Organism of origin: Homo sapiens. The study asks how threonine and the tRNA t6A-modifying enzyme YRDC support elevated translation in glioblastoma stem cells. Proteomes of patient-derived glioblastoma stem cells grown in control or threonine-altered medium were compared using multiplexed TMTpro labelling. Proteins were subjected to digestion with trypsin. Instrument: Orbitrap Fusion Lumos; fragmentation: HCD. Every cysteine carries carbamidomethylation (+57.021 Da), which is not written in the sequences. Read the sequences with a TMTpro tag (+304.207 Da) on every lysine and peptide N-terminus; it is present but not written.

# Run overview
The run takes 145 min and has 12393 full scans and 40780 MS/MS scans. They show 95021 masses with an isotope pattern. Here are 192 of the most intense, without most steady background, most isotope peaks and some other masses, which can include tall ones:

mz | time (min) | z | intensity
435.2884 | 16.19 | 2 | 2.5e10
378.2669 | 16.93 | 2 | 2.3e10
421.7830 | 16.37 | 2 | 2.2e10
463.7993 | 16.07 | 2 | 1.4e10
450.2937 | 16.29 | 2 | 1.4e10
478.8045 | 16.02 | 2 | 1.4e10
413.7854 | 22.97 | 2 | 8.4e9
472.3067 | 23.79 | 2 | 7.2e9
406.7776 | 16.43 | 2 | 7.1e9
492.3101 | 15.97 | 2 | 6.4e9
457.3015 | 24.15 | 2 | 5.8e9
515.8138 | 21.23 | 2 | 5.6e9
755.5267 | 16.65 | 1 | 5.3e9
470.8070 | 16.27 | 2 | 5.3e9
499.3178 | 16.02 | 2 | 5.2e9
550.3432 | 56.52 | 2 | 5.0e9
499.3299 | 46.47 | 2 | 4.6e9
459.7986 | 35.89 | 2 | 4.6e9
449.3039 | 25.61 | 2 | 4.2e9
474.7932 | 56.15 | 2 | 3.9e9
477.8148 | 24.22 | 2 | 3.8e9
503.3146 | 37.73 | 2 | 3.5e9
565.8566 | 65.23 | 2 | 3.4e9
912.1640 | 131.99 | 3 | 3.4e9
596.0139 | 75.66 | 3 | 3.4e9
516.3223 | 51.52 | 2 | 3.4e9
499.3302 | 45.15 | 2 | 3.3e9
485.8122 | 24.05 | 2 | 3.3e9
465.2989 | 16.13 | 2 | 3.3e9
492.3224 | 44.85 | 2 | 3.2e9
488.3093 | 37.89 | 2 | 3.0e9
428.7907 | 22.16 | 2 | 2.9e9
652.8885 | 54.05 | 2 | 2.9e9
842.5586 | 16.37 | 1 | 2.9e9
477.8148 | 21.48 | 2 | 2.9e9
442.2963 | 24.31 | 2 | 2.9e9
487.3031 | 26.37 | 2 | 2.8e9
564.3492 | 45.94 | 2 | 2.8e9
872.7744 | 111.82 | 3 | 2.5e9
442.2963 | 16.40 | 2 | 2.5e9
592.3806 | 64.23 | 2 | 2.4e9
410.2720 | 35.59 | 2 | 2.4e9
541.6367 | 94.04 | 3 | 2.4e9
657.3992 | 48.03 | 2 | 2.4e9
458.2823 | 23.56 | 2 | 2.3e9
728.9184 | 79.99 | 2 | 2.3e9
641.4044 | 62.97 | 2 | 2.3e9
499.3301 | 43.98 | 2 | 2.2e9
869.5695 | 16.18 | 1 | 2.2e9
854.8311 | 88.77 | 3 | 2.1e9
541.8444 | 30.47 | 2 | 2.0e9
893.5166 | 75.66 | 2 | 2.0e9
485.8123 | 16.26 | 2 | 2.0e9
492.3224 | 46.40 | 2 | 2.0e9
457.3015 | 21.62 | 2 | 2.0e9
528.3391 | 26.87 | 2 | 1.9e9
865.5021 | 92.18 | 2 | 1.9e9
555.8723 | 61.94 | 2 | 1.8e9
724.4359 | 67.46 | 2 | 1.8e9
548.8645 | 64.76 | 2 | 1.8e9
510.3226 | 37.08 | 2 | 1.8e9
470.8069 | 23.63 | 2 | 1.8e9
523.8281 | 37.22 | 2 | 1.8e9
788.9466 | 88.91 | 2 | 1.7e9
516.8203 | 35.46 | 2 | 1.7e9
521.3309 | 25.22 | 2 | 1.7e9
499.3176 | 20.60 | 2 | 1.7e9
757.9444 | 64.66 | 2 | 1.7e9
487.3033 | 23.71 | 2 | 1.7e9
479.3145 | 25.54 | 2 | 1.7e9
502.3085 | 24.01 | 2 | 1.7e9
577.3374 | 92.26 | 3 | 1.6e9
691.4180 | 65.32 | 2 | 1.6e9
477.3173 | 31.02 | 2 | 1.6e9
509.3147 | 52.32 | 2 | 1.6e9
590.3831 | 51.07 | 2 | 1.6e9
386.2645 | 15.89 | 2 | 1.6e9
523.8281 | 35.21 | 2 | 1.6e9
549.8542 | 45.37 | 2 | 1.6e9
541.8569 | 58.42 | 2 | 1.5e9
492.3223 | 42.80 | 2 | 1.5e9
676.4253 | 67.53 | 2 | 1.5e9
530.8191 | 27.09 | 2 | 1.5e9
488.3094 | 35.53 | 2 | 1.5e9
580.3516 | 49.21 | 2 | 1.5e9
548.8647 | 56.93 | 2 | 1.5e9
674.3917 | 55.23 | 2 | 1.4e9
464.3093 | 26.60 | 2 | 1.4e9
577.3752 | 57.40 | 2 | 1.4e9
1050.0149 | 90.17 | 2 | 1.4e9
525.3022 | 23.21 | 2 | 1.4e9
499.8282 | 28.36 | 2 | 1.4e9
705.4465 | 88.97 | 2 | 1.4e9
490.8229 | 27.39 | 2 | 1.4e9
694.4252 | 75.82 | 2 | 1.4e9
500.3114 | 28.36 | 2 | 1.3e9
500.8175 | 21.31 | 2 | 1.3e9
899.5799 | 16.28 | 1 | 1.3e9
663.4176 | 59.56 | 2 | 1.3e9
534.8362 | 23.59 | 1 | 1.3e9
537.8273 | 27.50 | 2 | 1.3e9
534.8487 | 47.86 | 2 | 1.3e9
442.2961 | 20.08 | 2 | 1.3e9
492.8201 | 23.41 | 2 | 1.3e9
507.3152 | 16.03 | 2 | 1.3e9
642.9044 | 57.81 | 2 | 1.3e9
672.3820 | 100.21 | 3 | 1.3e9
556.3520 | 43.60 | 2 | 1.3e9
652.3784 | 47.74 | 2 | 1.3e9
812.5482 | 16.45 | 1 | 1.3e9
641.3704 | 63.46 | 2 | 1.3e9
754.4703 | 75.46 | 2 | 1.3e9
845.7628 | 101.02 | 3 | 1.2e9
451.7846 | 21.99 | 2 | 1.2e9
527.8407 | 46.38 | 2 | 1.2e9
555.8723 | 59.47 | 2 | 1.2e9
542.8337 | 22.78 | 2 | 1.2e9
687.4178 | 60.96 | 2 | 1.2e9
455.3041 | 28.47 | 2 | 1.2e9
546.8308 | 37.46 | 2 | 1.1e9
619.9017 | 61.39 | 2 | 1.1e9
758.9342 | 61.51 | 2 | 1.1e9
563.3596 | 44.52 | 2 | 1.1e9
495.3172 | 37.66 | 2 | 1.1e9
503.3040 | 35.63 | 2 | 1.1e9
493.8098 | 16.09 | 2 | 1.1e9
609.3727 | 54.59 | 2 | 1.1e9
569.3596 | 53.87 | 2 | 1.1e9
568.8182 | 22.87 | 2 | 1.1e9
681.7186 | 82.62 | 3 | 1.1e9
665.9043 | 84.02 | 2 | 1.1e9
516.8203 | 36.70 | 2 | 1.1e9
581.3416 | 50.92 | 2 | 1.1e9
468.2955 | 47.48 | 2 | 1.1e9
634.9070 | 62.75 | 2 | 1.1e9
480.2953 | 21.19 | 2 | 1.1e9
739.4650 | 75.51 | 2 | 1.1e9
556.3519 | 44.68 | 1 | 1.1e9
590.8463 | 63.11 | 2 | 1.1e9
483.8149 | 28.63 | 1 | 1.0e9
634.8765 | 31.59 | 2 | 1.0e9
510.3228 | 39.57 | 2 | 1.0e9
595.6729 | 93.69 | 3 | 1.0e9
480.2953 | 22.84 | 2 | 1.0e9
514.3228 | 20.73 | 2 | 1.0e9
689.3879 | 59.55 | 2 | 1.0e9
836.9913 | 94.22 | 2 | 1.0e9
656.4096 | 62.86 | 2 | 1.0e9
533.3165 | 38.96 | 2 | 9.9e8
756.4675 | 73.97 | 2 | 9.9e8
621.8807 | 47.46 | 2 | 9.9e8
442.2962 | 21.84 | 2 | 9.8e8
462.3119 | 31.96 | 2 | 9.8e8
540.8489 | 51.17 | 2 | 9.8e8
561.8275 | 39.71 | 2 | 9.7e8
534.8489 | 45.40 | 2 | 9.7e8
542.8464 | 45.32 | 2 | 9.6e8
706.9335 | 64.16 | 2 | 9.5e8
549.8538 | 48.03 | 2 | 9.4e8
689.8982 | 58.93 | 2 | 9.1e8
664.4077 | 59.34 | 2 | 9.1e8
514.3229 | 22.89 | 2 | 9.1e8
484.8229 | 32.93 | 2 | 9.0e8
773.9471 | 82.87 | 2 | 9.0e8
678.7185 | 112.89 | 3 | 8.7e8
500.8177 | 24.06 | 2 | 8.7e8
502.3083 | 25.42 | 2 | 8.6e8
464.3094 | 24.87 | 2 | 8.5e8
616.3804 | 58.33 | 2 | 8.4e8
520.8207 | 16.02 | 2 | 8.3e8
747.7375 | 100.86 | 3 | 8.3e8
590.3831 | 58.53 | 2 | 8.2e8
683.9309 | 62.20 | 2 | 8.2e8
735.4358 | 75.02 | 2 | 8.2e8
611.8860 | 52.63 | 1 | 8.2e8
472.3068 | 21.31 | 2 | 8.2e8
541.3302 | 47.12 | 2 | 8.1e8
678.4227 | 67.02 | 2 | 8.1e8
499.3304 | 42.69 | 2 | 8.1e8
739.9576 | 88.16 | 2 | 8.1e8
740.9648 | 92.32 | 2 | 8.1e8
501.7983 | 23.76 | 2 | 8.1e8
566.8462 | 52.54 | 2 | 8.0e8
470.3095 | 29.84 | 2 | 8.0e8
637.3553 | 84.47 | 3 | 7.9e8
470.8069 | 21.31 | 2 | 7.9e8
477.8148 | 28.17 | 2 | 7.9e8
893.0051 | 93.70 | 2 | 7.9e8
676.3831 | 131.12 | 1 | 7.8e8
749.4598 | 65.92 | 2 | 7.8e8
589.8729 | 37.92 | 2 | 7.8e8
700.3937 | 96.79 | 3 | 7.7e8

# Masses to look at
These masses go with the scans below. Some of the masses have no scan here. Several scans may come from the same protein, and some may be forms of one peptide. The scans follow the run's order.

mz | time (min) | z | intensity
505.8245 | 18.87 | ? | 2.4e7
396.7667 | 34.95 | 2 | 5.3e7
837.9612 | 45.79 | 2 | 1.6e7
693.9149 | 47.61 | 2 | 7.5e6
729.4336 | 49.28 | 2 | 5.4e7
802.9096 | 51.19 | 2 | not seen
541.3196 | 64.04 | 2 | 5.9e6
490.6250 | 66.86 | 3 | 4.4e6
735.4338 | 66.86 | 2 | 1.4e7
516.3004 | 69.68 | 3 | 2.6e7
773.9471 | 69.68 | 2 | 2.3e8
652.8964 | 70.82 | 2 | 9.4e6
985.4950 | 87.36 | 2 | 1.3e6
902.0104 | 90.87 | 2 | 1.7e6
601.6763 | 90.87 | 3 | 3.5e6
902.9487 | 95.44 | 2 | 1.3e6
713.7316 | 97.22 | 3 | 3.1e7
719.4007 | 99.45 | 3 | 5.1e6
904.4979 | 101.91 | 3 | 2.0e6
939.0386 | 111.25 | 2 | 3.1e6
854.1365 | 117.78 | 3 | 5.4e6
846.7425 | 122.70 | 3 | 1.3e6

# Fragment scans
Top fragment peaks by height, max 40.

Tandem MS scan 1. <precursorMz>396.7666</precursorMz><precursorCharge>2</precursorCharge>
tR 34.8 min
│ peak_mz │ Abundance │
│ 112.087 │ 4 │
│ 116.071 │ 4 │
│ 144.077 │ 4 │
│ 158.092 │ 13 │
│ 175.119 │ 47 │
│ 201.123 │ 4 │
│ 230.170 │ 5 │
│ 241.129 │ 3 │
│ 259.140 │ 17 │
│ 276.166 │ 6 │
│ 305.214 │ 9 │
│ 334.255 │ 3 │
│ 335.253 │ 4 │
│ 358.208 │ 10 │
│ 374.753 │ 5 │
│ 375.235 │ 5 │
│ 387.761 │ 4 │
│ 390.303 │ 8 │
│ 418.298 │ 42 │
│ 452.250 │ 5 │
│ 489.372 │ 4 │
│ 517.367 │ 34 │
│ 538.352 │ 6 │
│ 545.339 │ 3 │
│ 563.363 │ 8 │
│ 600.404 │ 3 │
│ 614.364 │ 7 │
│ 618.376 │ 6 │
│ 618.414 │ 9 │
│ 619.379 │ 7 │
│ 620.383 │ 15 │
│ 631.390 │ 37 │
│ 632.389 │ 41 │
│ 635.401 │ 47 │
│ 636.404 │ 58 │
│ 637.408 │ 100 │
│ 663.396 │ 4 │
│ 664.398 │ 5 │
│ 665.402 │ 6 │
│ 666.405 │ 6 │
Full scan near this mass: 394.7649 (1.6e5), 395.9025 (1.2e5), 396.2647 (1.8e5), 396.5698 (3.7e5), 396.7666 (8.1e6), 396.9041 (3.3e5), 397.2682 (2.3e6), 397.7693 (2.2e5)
Proposed peptide: no reliable match

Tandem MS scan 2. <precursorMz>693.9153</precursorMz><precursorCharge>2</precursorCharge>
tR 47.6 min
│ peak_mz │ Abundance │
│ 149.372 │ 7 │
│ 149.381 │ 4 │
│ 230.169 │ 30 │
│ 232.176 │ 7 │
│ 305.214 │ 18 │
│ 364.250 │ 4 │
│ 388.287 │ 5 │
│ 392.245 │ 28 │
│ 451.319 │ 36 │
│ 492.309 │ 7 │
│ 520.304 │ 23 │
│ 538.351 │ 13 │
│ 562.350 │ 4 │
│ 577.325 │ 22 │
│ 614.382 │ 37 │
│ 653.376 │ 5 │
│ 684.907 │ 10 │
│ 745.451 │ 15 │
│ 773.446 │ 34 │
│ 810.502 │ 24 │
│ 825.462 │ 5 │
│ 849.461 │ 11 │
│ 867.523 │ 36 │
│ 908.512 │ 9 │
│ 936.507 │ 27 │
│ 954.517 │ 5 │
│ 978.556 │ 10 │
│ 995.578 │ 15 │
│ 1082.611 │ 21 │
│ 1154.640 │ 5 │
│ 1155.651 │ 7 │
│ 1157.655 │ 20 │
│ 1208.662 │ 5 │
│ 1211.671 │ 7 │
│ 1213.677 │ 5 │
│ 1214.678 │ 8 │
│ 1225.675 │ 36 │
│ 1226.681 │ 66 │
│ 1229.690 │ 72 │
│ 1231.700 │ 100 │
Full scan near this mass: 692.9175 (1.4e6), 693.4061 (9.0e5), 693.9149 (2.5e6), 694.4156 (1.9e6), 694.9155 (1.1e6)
Proposed peptide: SQGPVYK - 0.98
Assigned peaks: 451.32 [y1], 614.38 [y2], 810.50 [y4], 867.52 [y5], 995.58 [y6], 392.25 [b1], 520.30 [b2], 577.33 [b3], 773.45 [b5], 936.51 [b6], 978.56 [y6-NH3], 364.25 [a1], 492.31 [a2], 745.45 [a5], 908.51 [a6], 684.91 [prec-H2O++], 305.21 [intact tag]

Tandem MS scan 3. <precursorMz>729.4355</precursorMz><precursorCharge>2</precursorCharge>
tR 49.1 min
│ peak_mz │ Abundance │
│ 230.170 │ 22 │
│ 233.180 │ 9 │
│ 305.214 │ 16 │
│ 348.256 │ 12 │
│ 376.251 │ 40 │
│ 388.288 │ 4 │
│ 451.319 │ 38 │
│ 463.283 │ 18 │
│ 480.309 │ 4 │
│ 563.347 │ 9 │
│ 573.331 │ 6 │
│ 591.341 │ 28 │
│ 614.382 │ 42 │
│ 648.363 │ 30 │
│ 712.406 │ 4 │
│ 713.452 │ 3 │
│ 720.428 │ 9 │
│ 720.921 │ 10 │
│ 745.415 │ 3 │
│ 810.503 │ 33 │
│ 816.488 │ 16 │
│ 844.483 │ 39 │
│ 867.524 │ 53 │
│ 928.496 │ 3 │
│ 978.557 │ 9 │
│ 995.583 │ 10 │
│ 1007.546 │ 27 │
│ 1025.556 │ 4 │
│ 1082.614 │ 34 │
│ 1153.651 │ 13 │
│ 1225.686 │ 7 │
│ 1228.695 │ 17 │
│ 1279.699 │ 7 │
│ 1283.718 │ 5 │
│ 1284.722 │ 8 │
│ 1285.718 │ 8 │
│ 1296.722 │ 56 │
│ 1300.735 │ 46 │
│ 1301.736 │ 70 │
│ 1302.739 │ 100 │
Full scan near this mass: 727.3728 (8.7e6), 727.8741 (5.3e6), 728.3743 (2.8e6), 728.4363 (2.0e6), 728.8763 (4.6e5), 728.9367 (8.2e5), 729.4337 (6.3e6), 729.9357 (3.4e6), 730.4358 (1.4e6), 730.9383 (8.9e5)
Compared with scan 2, the neutral mass is about 71.04 Da heavier. Recurring here: scan 2's y1, y2, y4, y5 and y6. Shifted by that mass: scan 2's b1 to 463.28 (b2 here), b2 to 591.34 (b3 here), b3 to 648.36 (b4 here), b5 to 844.48 (b6 here), b6 to 1007.55 (b7 here).
Proposed peptide: ASQGPVYK - 0.99
Assigned peaks: 451.32 [y1], 614.38 [y2], 713.45 [y3], 810.50 [y4], 867.52 [y5], 995.58 [y6], 1082.61 [y7], 376.25 [b1], 463.28 [b2], 591.34 [b3], 648.36 [b4], 745.42 [b5], 844.48 [b6], 1007.55 [b7], 978.56 [y6-NH3], 573.33 [b3-H2O], 348.26 [a1], 563.35 [a3], 816.49 [a6], 720.43 [prec-H2O++], 720.92 [prec-NH3++], 305.21 [intact tag]

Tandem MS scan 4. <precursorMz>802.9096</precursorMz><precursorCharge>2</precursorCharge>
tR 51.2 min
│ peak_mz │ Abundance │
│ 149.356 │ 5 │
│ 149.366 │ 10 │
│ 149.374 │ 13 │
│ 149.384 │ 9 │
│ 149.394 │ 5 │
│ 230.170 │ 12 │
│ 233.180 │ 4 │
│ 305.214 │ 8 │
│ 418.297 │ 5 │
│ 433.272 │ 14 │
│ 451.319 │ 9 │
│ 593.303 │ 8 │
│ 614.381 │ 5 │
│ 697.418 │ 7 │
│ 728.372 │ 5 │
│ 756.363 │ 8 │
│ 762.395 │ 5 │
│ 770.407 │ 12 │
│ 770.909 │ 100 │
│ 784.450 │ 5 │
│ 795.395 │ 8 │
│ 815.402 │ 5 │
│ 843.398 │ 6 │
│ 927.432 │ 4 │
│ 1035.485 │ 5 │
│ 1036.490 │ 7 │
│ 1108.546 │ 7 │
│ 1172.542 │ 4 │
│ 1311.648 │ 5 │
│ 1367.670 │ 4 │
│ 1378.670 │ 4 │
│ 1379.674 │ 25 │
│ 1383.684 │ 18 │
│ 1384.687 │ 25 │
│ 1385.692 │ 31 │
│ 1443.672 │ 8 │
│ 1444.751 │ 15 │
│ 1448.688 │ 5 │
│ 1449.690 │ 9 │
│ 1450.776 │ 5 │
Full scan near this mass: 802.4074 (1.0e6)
Proposed peptide: QCYSM(+15.99)YK isolated at M+1 - 0.90
Assigned peaks: 451.32 [y1], 614.38 [y2], 433.27 [b1], 593.30 [b2], 756.36 [b3], 843.40 [b4], 697.42 [y3-CH4SO], 784.45 [y4-CH4SO], 728.37 [a3], 815.40 [a4], 770.41 [prec-CH4SO++], 305.21 [intact tag], 770.91 [prec-CH4SO++ iso1]

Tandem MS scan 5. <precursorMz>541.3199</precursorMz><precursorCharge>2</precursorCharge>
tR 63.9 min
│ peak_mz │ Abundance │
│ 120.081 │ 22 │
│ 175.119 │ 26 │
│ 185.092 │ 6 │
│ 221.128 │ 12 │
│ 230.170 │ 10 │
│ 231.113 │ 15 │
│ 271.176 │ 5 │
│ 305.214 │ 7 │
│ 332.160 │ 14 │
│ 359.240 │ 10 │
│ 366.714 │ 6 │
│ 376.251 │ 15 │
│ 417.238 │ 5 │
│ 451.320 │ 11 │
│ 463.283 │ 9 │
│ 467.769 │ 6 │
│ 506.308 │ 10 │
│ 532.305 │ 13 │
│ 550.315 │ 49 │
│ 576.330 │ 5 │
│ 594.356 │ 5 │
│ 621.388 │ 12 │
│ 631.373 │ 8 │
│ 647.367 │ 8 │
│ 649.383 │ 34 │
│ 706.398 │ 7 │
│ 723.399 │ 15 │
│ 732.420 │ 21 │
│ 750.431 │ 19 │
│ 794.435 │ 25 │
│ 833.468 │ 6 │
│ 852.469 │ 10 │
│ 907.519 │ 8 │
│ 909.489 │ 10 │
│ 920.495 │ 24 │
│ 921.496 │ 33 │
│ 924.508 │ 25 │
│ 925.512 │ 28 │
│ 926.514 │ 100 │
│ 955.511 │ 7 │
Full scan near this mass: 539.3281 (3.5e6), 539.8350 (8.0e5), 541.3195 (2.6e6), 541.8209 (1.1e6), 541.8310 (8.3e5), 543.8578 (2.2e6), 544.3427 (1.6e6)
Proposed peptide: AAEAFLR - 0.50; or AFAEALR - 0.15
The fragments do not clearly separate these candidates.
Assigned peaks for the first candidate: 175.12 [y1], 506.31 [y4], 376.25 [b1], 576.33 [b3], 647.37 [b4], 794.44 [b5], 907.52 [b6], 271.18 [y2-NH3], 120.08 [imm(F)], 305.21 [intact tag]

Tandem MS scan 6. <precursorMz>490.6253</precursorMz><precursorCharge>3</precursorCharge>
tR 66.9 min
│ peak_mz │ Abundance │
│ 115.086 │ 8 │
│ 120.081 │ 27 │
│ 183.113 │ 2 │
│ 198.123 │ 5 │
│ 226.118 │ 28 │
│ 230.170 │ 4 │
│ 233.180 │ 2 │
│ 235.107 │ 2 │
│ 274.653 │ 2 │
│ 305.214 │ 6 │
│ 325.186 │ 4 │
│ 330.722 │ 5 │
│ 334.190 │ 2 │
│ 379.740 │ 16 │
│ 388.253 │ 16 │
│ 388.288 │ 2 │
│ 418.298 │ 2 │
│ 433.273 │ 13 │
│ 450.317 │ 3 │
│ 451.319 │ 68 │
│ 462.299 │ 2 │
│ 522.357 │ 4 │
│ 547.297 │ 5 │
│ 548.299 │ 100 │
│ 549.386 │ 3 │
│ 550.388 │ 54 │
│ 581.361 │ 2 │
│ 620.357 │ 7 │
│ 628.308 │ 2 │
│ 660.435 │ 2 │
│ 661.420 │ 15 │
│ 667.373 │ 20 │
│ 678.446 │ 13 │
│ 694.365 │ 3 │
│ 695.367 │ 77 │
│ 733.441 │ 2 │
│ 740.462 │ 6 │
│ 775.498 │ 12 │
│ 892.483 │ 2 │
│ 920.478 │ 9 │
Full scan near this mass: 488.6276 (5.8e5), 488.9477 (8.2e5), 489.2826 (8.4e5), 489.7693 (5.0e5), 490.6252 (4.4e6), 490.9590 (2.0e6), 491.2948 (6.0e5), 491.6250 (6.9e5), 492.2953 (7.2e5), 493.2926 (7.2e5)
Proposed peptide: QDFPQVK - 0.99
Assigned peaks: 451.32 [y1], 550.39 [y2], 678.45 [y3], 775.50 [y4], 388.25 [y4++], 433.27 [b1], 548.30 [b2], 695.37 [b3], 920.48 [b5], 660.44 [y3-H2O], 661.42 [y3-NH3], 379.74 [y4-NH3++], 667.37 [a3], 892.48 [a5], 198.12 [int. PQ-CO], 226.12 [int. PQ], 325.19 [int. PQV], 120.08 [imm(F)], 305.21 [intact tag]

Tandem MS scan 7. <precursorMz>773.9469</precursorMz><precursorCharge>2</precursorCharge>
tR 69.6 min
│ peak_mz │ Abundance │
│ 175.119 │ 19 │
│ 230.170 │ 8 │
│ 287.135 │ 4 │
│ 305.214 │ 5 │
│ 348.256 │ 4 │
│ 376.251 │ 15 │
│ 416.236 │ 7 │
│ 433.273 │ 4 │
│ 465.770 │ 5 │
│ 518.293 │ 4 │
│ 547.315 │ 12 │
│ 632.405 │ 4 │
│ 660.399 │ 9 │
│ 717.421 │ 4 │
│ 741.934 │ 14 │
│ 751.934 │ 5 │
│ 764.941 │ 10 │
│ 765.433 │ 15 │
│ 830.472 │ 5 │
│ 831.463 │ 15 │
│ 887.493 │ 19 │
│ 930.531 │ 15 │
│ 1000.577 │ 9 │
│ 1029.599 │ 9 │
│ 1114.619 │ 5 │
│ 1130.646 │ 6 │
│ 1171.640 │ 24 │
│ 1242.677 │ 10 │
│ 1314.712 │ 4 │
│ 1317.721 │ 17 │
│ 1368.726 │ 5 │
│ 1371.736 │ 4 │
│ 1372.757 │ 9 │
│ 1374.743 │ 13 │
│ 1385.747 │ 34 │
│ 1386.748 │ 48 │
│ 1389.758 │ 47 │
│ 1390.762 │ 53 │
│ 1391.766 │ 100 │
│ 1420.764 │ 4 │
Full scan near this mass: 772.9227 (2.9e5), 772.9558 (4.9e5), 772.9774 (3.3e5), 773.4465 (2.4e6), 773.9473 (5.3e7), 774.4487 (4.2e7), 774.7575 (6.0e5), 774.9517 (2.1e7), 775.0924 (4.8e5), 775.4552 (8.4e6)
Proposed peptide: AGNLGGGVVTIER - 0.99
Assigned peaks: 175.12 [y1], 518.29 [y4], 830.47 [y8], 887.49 [y9], 1000.58 [y10], 1114.62 [y11], 1171.64 [y12], 376.25 [b1], 433.27 [b2], 547.32 [b3], 660.40 [b4], 717.42 [b5], 831.46 [b7], 930.53 [b8], 1029.60 [b9], 1130.65 [b10], 287.14 [y2-NH3], 348.26 [a1], 632.41 [a4], 764.94 [prec-H2O++], 765.43 [prec-NH3++], 305.21 [intact tag]

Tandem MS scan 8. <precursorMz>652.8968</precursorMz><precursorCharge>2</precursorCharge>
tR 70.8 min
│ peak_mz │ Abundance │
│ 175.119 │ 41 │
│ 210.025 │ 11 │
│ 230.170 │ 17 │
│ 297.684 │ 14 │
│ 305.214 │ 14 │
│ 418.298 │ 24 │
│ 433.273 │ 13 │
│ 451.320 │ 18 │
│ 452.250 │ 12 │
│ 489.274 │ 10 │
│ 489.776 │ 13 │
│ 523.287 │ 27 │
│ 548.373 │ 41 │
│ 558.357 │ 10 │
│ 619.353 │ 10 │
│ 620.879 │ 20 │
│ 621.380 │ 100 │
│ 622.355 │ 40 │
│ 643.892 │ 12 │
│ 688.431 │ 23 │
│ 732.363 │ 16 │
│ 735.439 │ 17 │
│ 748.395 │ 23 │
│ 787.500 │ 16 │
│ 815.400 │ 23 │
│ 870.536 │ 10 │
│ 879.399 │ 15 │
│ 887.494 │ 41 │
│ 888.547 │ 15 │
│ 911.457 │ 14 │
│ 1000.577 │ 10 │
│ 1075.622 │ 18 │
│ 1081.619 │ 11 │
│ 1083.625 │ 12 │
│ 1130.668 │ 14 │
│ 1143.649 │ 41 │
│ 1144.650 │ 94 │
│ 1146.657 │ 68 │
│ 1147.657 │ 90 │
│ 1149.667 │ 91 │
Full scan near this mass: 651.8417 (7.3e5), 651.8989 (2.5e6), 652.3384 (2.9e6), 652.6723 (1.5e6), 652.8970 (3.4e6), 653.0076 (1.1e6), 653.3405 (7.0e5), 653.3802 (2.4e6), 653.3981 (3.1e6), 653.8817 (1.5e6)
Relative to scan 7, the neutral mass is about 242.10 Da lighter. Recurring here: that scan's y1 and y9. Moved by the same mass: that scan's b4 to 418.30 (b1 here), b8 to 688.43 (b5 here), b9 to 787.50 (b6 here), b10 to 888.55 (b7 here).
Proposed peptide: LGGGVVTIER - 0.99
Assigned peaks: 175.12 [y1], 887.49 [y9], 418.30 [b1], 688.43 [b5], 787.50 [b6], 888.55 [b7], 1130.67 [b9], 870.54 [b7-H2O], 643.89 [prec-H2O++], 305.21 [intact tag]

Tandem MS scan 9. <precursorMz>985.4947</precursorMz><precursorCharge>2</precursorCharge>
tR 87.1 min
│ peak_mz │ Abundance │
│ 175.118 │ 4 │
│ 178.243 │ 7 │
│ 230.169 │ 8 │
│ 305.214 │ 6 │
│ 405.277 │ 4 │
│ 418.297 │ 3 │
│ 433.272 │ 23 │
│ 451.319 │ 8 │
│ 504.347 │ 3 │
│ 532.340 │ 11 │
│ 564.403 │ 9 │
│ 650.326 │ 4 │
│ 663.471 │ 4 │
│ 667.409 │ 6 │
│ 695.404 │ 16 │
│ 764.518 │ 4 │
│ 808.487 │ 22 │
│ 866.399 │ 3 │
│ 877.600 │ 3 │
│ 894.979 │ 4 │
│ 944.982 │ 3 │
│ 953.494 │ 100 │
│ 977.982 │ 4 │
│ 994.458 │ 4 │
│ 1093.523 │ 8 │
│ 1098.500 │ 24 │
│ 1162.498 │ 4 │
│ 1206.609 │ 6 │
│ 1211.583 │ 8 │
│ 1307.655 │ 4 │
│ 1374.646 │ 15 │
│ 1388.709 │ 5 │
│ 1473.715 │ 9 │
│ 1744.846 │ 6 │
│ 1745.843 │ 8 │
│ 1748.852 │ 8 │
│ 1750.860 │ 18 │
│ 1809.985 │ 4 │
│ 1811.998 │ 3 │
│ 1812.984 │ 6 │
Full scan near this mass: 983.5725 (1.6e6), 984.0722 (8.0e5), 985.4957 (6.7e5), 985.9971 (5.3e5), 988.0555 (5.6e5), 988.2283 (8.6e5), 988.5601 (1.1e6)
Proposed peptide: QVYLPM(+15.99)SYCYAVR - 0.90
Assigned peaks: 175.12 [y1], 1162.50 [y9], 433.27 [b1], 532.34 [b2], 695.40 [b3], 808.49 [b4], 1098.50 [y9-CH4SO], 1211.58 [y10-CH4SO], 1374.65 [y11-CH4SO], 1473.72 [y12-CH4SO], 405.28 [a1], 504.35 [a2], 667.41 [a3], 953.49 [prec-CH4SO++], 305.21 [intact tag]

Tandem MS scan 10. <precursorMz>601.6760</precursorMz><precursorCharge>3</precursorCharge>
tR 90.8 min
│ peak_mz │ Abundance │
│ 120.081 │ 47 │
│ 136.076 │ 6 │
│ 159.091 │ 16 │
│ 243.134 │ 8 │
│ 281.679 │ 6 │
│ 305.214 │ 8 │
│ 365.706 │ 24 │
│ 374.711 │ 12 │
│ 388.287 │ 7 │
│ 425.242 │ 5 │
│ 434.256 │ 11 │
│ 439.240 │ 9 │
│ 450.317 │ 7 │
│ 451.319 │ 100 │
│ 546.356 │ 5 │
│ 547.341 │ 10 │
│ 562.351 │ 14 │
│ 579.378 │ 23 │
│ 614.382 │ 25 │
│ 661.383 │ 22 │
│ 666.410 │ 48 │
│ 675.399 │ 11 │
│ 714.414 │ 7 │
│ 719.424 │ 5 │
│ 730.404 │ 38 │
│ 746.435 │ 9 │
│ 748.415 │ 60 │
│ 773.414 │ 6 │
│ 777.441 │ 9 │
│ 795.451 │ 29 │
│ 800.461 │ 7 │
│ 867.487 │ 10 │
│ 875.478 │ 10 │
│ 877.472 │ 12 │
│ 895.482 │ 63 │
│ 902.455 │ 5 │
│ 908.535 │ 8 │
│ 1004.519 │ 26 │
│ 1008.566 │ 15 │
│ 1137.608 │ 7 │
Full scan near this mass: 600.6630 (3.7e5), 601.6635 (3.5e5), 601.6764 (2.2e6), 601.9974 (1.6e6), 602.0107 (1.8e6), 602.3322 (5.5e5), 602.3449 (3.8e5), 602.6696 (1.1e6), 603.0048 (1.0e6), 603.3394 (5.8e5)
Proposed peptide: ELNSFLESQK - 0.99
Assigned peaks: 451.32 [y1], 579.38 [y2], 666.41 [y3], 795.45 [y4], 908.54 [y5], 434.26 [b1], 547.34 [b2], 661.38 [b3], 748.42 [b4], 895.48 [b5], 1008.57 [b6], 1137.61 [b7], 562.35 [y2-NH3], 281.68 [y2-NH3++], 777.44 [y4-H2O], 730.40 [b4-H2O], 877.47 [b5-H2O], 867.49 [a5], 243.13 [int. LE], 120.08 [imm(F)], 305.21 [intact tag]

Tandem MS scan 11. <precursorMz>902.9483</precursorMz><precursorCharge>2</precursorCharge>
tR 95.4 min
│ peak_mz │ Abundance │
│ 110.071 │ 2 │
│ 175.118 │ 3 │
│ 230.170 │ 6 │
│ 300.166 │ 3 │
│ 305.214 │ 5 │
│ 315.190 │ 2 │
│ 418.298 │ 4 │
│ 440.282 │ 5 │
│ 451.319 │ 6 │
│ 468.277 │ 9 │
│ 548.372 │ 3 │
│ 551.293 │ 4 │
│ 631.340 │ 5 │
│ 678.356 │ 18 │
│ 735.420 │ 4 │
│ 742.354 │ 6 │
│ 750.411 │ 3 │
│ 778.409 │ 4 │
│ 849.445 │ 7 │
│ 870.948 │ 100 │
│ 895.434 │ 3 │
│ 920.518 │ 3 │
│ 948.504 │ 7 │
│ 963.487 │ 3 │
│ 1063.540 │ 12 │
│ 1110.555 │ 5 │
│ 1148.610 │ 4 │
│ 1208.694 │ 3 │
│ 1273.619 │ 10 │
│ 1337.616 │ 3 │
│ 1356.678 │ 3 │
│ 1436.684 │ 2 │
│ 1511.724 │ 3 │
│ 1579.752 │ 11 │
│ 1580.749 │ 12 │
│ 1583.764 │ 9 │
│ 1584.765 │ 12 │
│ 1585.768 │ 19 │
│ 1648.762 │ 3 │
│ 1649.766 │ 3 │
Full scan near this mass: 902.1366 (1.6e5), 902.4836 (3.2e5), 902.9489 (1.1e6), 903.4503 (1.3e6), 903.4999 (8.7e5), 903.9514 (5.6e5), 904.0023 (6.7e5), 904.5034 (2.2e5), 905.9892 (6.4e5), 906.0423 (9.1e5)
Proposed peptide: YYFAVDTM(+15.99)YVGR - 0.99
Assigned peaks: 175.12 [y1], 742.35 [y6], 1337.62 [y11], 468.28 [b1], 631.34 [b2], 778.41 [b3], 849.45 [b4], 948.50 [b5], 1063.54 [b6], 678.36 [y6-CH4SO], 963.49 [y9-CH4SO], 1110.56 [y10-CH4SO], 1273.62 [y11-CH4SO], 440.28 [a1], 750.41 [a3], 920.52 [a5], 870.95 [prec-CH4SO++], 305.21 [intact tag]

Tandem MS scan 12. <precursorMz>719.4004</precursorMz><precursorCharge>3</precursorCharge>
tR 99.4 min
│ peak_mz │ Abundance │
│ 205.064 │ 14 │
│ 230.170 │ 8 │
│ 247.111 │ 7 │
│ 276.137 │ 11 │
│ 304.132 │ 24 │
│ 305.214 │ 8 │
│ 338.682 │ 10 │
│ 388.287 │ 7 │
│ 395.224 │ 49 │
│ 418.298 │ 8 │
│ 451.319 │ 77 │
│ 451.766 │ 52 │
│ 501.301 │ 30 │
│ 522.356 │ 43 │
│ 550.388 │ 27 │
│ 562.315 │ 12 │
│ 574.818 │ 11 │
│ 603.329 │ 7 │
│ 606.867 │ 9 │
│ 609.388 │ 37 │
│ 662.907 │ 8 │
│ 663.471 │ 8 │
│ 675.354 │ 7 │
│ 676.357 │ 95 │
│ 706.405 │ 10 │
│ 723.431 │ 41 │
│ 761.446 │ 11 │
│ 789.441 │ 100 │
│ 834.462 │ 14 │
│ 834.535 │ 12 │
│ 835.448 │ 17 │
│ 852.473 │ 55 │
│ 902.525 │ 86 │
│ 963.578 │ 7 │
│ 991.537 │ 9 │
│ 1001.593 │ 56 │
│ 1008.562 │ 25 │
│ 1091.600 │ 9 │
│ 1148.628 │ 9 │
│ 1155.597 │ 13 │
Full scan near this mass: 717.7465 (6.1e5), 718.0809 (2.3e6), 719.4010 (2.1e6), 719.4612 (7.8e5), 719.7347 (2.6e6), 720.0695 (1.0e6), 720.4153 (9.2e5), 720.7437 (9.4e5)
Proposed peptide: DAANILVM(+15.99)GVENSAK - 0.99
Assigned peaks: 451.32 [y1], 522.36 [y2], 609.39 [y3], 723.43 [y4], 852.47 [y5], 1008.56 [y7], 1155.60 [y8], 562.32 [b3], 676.36 [b4], 789.44 [b5], 902.53 [b6], 1001.59 [b7], 1148.63 [b8], 706.41 [y4-NH3], 834.46 [y5-H2O], 835.45 [y5-NH3], 991.54 [y7-NH3], 1091.60 [y8-CH4SO], 761.45 [a5], 205.06 [int. M(+15.99)G], 247.11 [int. VM(+15.99)], 304.13 [int. VM(+15.99)G], 305.21 [intact tag]

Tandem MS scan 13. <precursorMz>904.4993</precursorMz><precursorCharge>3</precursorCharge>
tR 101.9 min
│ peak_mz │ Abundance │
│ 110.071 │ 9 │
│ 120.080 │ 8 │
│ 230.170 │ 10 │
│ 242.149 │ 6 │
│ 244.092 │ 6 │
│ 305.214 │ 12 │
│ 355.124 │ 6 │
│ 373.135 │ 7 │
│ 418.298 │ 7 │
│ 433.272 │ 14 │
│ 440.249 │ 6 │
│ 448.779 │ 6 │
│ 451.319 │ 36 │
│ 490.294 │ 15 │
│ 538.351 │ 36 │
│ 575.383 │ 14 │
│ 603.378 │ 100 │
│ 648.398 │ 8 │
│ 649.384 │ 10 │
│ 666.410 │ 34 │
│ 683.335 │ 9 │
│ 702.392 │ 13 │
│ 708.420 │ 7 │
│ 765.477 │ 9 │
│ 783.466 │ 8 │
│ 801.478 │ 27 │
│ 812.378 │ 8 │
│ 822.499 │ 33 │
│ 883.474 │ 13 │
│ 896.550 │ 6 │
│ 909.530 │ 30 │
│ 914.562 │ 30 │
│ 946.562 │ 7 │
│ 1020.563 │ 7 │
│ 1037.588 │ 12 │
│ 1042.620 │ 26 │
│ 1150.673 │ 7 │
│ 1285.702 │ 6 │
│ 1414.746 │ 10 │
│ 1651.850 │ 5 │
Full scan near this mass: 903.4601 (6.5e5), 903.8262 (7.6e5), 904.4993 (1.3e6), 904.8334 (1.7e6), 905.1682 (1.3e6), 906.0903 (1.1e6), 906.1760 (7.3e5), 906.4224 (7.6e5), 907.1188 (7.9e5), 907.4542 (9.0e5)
Proposed peptide: QGLPTLQQDEFLQSGVQSK - 0.99
Assigned peaks: 451.32 [y1], 538.35 [y2], 666.41 [y3], 765.48 [y4], 822.50 [y5], 909.53 [y6], 1037.59 [y7], 1150.67 [y8], 433.27 [b1], 490.29 [b2], 603.38 [b3], 801.48 [b5], 914.56 [b6], 1042.62 [b7], 1285.70 [b9], 1414.75 [b10], 648.40 [y3-H2O], 1020.56 [y7-NH3], 1651.85 [y12-H2O], 783.47 [b5-H2O], 896.55 [b6-H2O], 575.38 [a3], 242.15 [int. LQ], 244.09 [int. QD], 355.12 [int. QDE-H2O], 373.14 [int. QDE], 440.25 [int. PTLQ], 683.34 [int. PTLQQD], 120.08 [imm(F)], 305.21 [intact tag]

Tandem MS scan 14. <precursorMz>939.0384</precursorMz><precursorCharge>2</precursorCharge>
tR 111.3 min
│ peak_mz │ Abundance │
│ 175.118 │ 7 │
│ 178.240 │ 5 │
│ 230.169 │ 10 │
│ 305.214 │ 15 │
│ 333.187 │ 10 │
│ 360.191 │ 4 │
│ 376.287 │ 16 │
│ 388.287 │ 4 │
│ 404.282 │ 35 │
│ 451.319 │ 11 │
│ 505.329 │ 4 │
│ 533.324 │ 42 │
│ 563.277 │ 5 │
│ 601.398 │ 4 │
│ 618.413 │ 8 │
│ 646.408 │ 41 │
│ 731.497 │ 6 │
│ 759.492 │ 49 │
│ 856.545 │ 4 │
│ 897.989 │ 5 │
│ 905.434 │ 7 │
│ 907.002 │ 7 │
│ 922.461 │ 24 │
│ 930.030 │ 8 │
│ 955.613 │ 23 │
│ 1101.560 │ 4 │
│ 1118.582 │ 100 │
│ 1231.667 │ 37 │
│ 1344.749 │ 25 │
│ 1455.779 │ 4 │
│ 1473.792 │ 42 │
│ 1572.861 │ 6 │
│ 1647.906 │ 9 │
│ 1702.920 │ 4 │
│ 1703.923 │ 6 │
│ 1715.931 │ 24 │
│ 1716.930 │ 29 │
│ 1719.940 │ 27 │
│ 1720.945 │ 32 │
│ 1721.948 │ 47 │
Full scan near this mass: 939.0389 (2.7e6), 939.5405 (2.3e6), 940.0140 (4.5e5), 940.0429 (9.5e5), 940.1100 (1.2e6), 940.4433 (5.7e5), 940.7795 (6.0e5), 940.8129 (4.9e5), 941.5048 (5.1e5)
Proposed peptide: VEILPVPYVTEASR - 0.99
Assigned peaks: 175.12 [y1], 333.19 [y3], 563.28 [y5], 922.46 [y8], 1118.58 [y10], 1231.67 [y11], 1344.75 [y12], 1473.79 [y13], 404.28 [b1], 533.32 [b2], 646.41 [b3], 759.49 [b4], 856.55 [b5], 955.61 [b6], 905.43 [y8-NH3], 1101.56 [y10-NH3], 1455.78 [y13-H2O], 376.29 [a1], 505.33 [a2], 618.41 [a3], 731.50 [a4], 930.03 [prec-H2O++], 360.19 [int. VPY], 305.21 [intact tag]

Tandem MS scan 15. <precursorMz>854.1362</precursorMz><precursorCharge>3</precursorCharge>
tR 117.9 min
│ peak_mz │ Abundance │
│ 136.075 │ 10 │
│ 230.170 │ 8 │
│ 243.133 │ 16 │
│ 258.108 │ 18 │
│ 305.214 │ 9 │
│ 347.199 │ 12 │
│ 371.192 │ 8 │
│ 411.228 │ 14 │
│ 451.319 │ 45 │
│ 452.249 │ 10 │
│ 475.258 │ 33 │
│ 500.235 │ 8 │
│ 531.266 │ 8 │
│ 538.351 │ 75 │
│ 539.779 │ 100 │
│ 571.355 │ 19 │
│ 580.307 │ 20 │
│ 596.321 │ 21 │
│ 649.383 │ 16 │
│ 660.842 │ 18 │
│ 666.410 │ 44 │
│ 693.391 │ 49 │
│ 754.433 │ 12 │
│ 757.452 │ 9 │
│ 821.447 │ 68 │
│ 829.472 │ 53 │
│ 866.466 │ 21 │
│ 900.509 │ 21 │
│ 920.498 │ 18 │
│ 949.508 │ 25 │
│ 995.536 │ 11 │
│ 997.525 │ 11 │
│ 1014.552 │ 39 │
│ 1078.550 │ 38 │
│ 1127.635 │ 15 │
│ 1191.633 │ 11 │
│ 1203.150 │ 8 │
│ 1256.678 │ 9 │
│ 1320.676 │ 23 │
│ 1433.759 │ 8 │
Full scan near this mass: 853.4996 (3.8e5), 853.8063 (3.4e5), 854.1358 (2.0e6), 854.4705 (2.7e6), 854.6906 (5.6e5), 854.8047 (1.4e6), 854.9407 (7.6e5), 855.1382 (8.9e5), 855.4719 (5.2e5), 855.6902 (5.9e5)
Proposed peptide: M(+15.99)QLQQELELLNAYQSK - 0.99
Assigned peaks: 451.32 [y1], 538.35 [y2], 666.41 [y3], 829.47 [y4], 900.51 [y5], 1014.55 [y6], 1127.64 [y7], 452.25 [b1], 580.31 [b2], 693.39 [b3], 821.45 [b4], 949.51 [b5], 1078.55 [b6], 1191.63 [b7], 1320.68 [b8], 1433.76 [b9], 649.38 [y3-NH3], 997.53 [y6-NH3], 757.45 [b4-CH4SO], 1256.68 [b8-CH4SO], 243.13 [int. EL], 258.11 [int. QE], 371.19 [int. QEL], 500.24 [int. QELE], 136.08 [imm(Y)], 305.21 [intact tag]

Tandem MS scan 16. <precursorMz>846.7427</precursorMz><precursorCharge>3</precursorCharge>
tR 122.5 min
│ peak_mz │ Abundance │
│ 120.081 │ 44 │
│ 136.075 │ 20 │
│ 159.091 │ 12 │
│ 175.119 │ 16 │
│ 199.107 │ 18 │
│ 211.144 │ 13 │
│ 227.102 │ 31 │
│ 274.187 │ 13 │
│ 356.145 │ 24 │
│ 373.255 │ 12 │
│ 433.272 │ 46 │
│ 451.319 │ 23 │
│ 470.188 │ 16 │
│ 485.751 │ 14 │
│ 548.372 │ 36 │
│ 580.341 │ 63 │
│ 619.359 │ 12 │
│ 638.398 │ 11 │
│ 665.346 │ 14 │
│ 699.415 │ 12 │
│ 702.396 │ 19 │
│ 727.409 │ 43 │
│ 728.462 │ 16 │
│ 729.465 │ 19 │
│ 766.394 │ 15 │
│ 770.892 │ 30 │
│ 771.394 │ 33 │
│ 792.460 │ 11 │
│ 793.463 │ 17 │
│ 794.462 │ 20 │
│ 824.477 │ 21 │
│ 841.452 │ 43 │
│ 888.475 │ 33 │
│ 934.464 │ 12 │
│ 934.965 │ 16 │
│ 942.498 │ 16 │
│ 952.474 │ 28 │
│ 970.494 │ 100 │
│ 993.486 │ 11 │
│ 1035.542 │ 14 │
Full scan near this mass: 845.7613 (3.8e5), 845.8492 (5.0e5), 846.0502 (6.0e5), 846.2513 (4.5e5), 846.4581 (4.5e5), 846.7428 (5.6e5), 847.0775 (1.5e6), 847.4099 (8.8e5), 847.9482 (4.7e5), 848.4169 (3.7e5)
Proposed peptide: QFFNEPEENFWM(+15.99)VM(+15.99)VVR - 0.99
Assigned peaks: 175.12 [y1], 274.19 [y2], 373.26 [y3], 619.36 [y5], 766.39 [y6], 952.47 [y7], 433.27 [b1], 580.34 [b2], 727.41 [b3], 841.45 [b4], 970.49 [b5], 702.40 [y6-CH4SO], 888.48 [y7-CH4SO], 1035.54 [y8-CH4SO], 699.42 [a3], 942.50 [a5], 199.11 [int. EP-CO], 227.10 [int. EP], 356.15 [int. EPE], 470.19 [int. NEPE], 120.08 [imm(F)], 159.09 [imm(W)]

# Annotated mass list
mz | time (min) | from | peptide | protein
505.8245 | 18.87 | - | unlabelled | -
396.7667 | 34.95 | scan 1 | unlabelled | -
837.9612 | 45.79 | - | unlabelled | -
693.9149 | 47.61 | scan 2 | SQGPVYK | CARHSP1
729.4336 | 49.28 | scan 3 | ASQGPVYK | CARHSP1
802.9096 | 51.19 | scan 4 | QCYSM(+15.99)YK isolated at M+1 | CCZ1
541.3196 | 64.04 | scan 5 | AAEAFLR (uncertain) | -
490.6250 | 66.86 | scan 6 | QDFPQVK | RMND1
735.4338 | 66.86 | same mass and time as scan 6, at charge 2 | QDFPQVK | RMND1
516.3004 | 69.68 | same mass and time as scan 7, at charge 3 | AGNLGGGVVTIER | RPL22
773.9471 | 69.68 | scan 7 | AGNLGGGVVTIER | RPL22
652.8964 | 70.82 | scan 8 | LGGGVVTIER | RPL22
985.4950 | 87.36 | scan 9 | QVYLPM(+15.99)SYCYAVR | LSS
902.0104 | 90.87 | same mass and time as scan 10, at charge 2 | ELNSFLESQK | TAOK1
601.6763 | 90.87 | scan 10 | ELNSFLESQK | TAOK1
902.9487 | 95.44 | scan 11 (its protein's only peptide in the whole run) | YYFAVDTM(+15.99)YVGR | YIF1B (rests on one peptide)
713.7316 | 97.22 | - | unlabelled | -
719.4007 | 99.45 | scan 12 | DAANILVM(+15.99)GVENSAK | RMND1
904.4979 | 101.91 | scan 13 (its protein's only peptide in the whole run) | QGLPTLQQDEFLQSGVQSK | AFTPH (rests on one peptide)
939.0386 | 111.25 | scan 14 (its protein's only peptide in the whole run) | VEILPVPYVTEASR | CHPF (rests on one peptide)
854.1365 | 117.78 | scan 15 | M(+15.99)QLQQELELLNAYQSK | TAOK1
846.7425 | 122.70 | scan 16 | QFFNEPEENFWM(+15.99)VM(+15.99)VVR | CCZ1

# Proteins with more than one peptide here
- Scans 2 and 3: 2 peptides of Calcium-regulated heat-stable protein 1 (CARHSP1, Q9Y2V2). These scans cover residues 57-64 of its 147 residues.
- Scans 4 and 16: 2 peptides of Vacuolar fusion protein CCZ1 homolog (CCZ1, P86791). These scans cover residues 91-107 and 140-146 of its 482 residues.
- Scans 6 and 12: 2 peptides of Required for meiotic nuclear division protein 1 homolog (RMND1, Q9NWS8). These scans cover residues 139-145 and 205-219 of its 449 residues.
- Scans 7 and 8: 2 peptides of Large ribosomal subunit protein eL22 (RPL22, P35268). These scans cover residues 53-65 of its 128 residues.
- Scans 10 and 15: 2 peptides of Serine/threonine-protein kinase TAO1 (TAOK1, Q7L7X3). These scans cover residues 547-556 and 803-818 of its 1001 residues.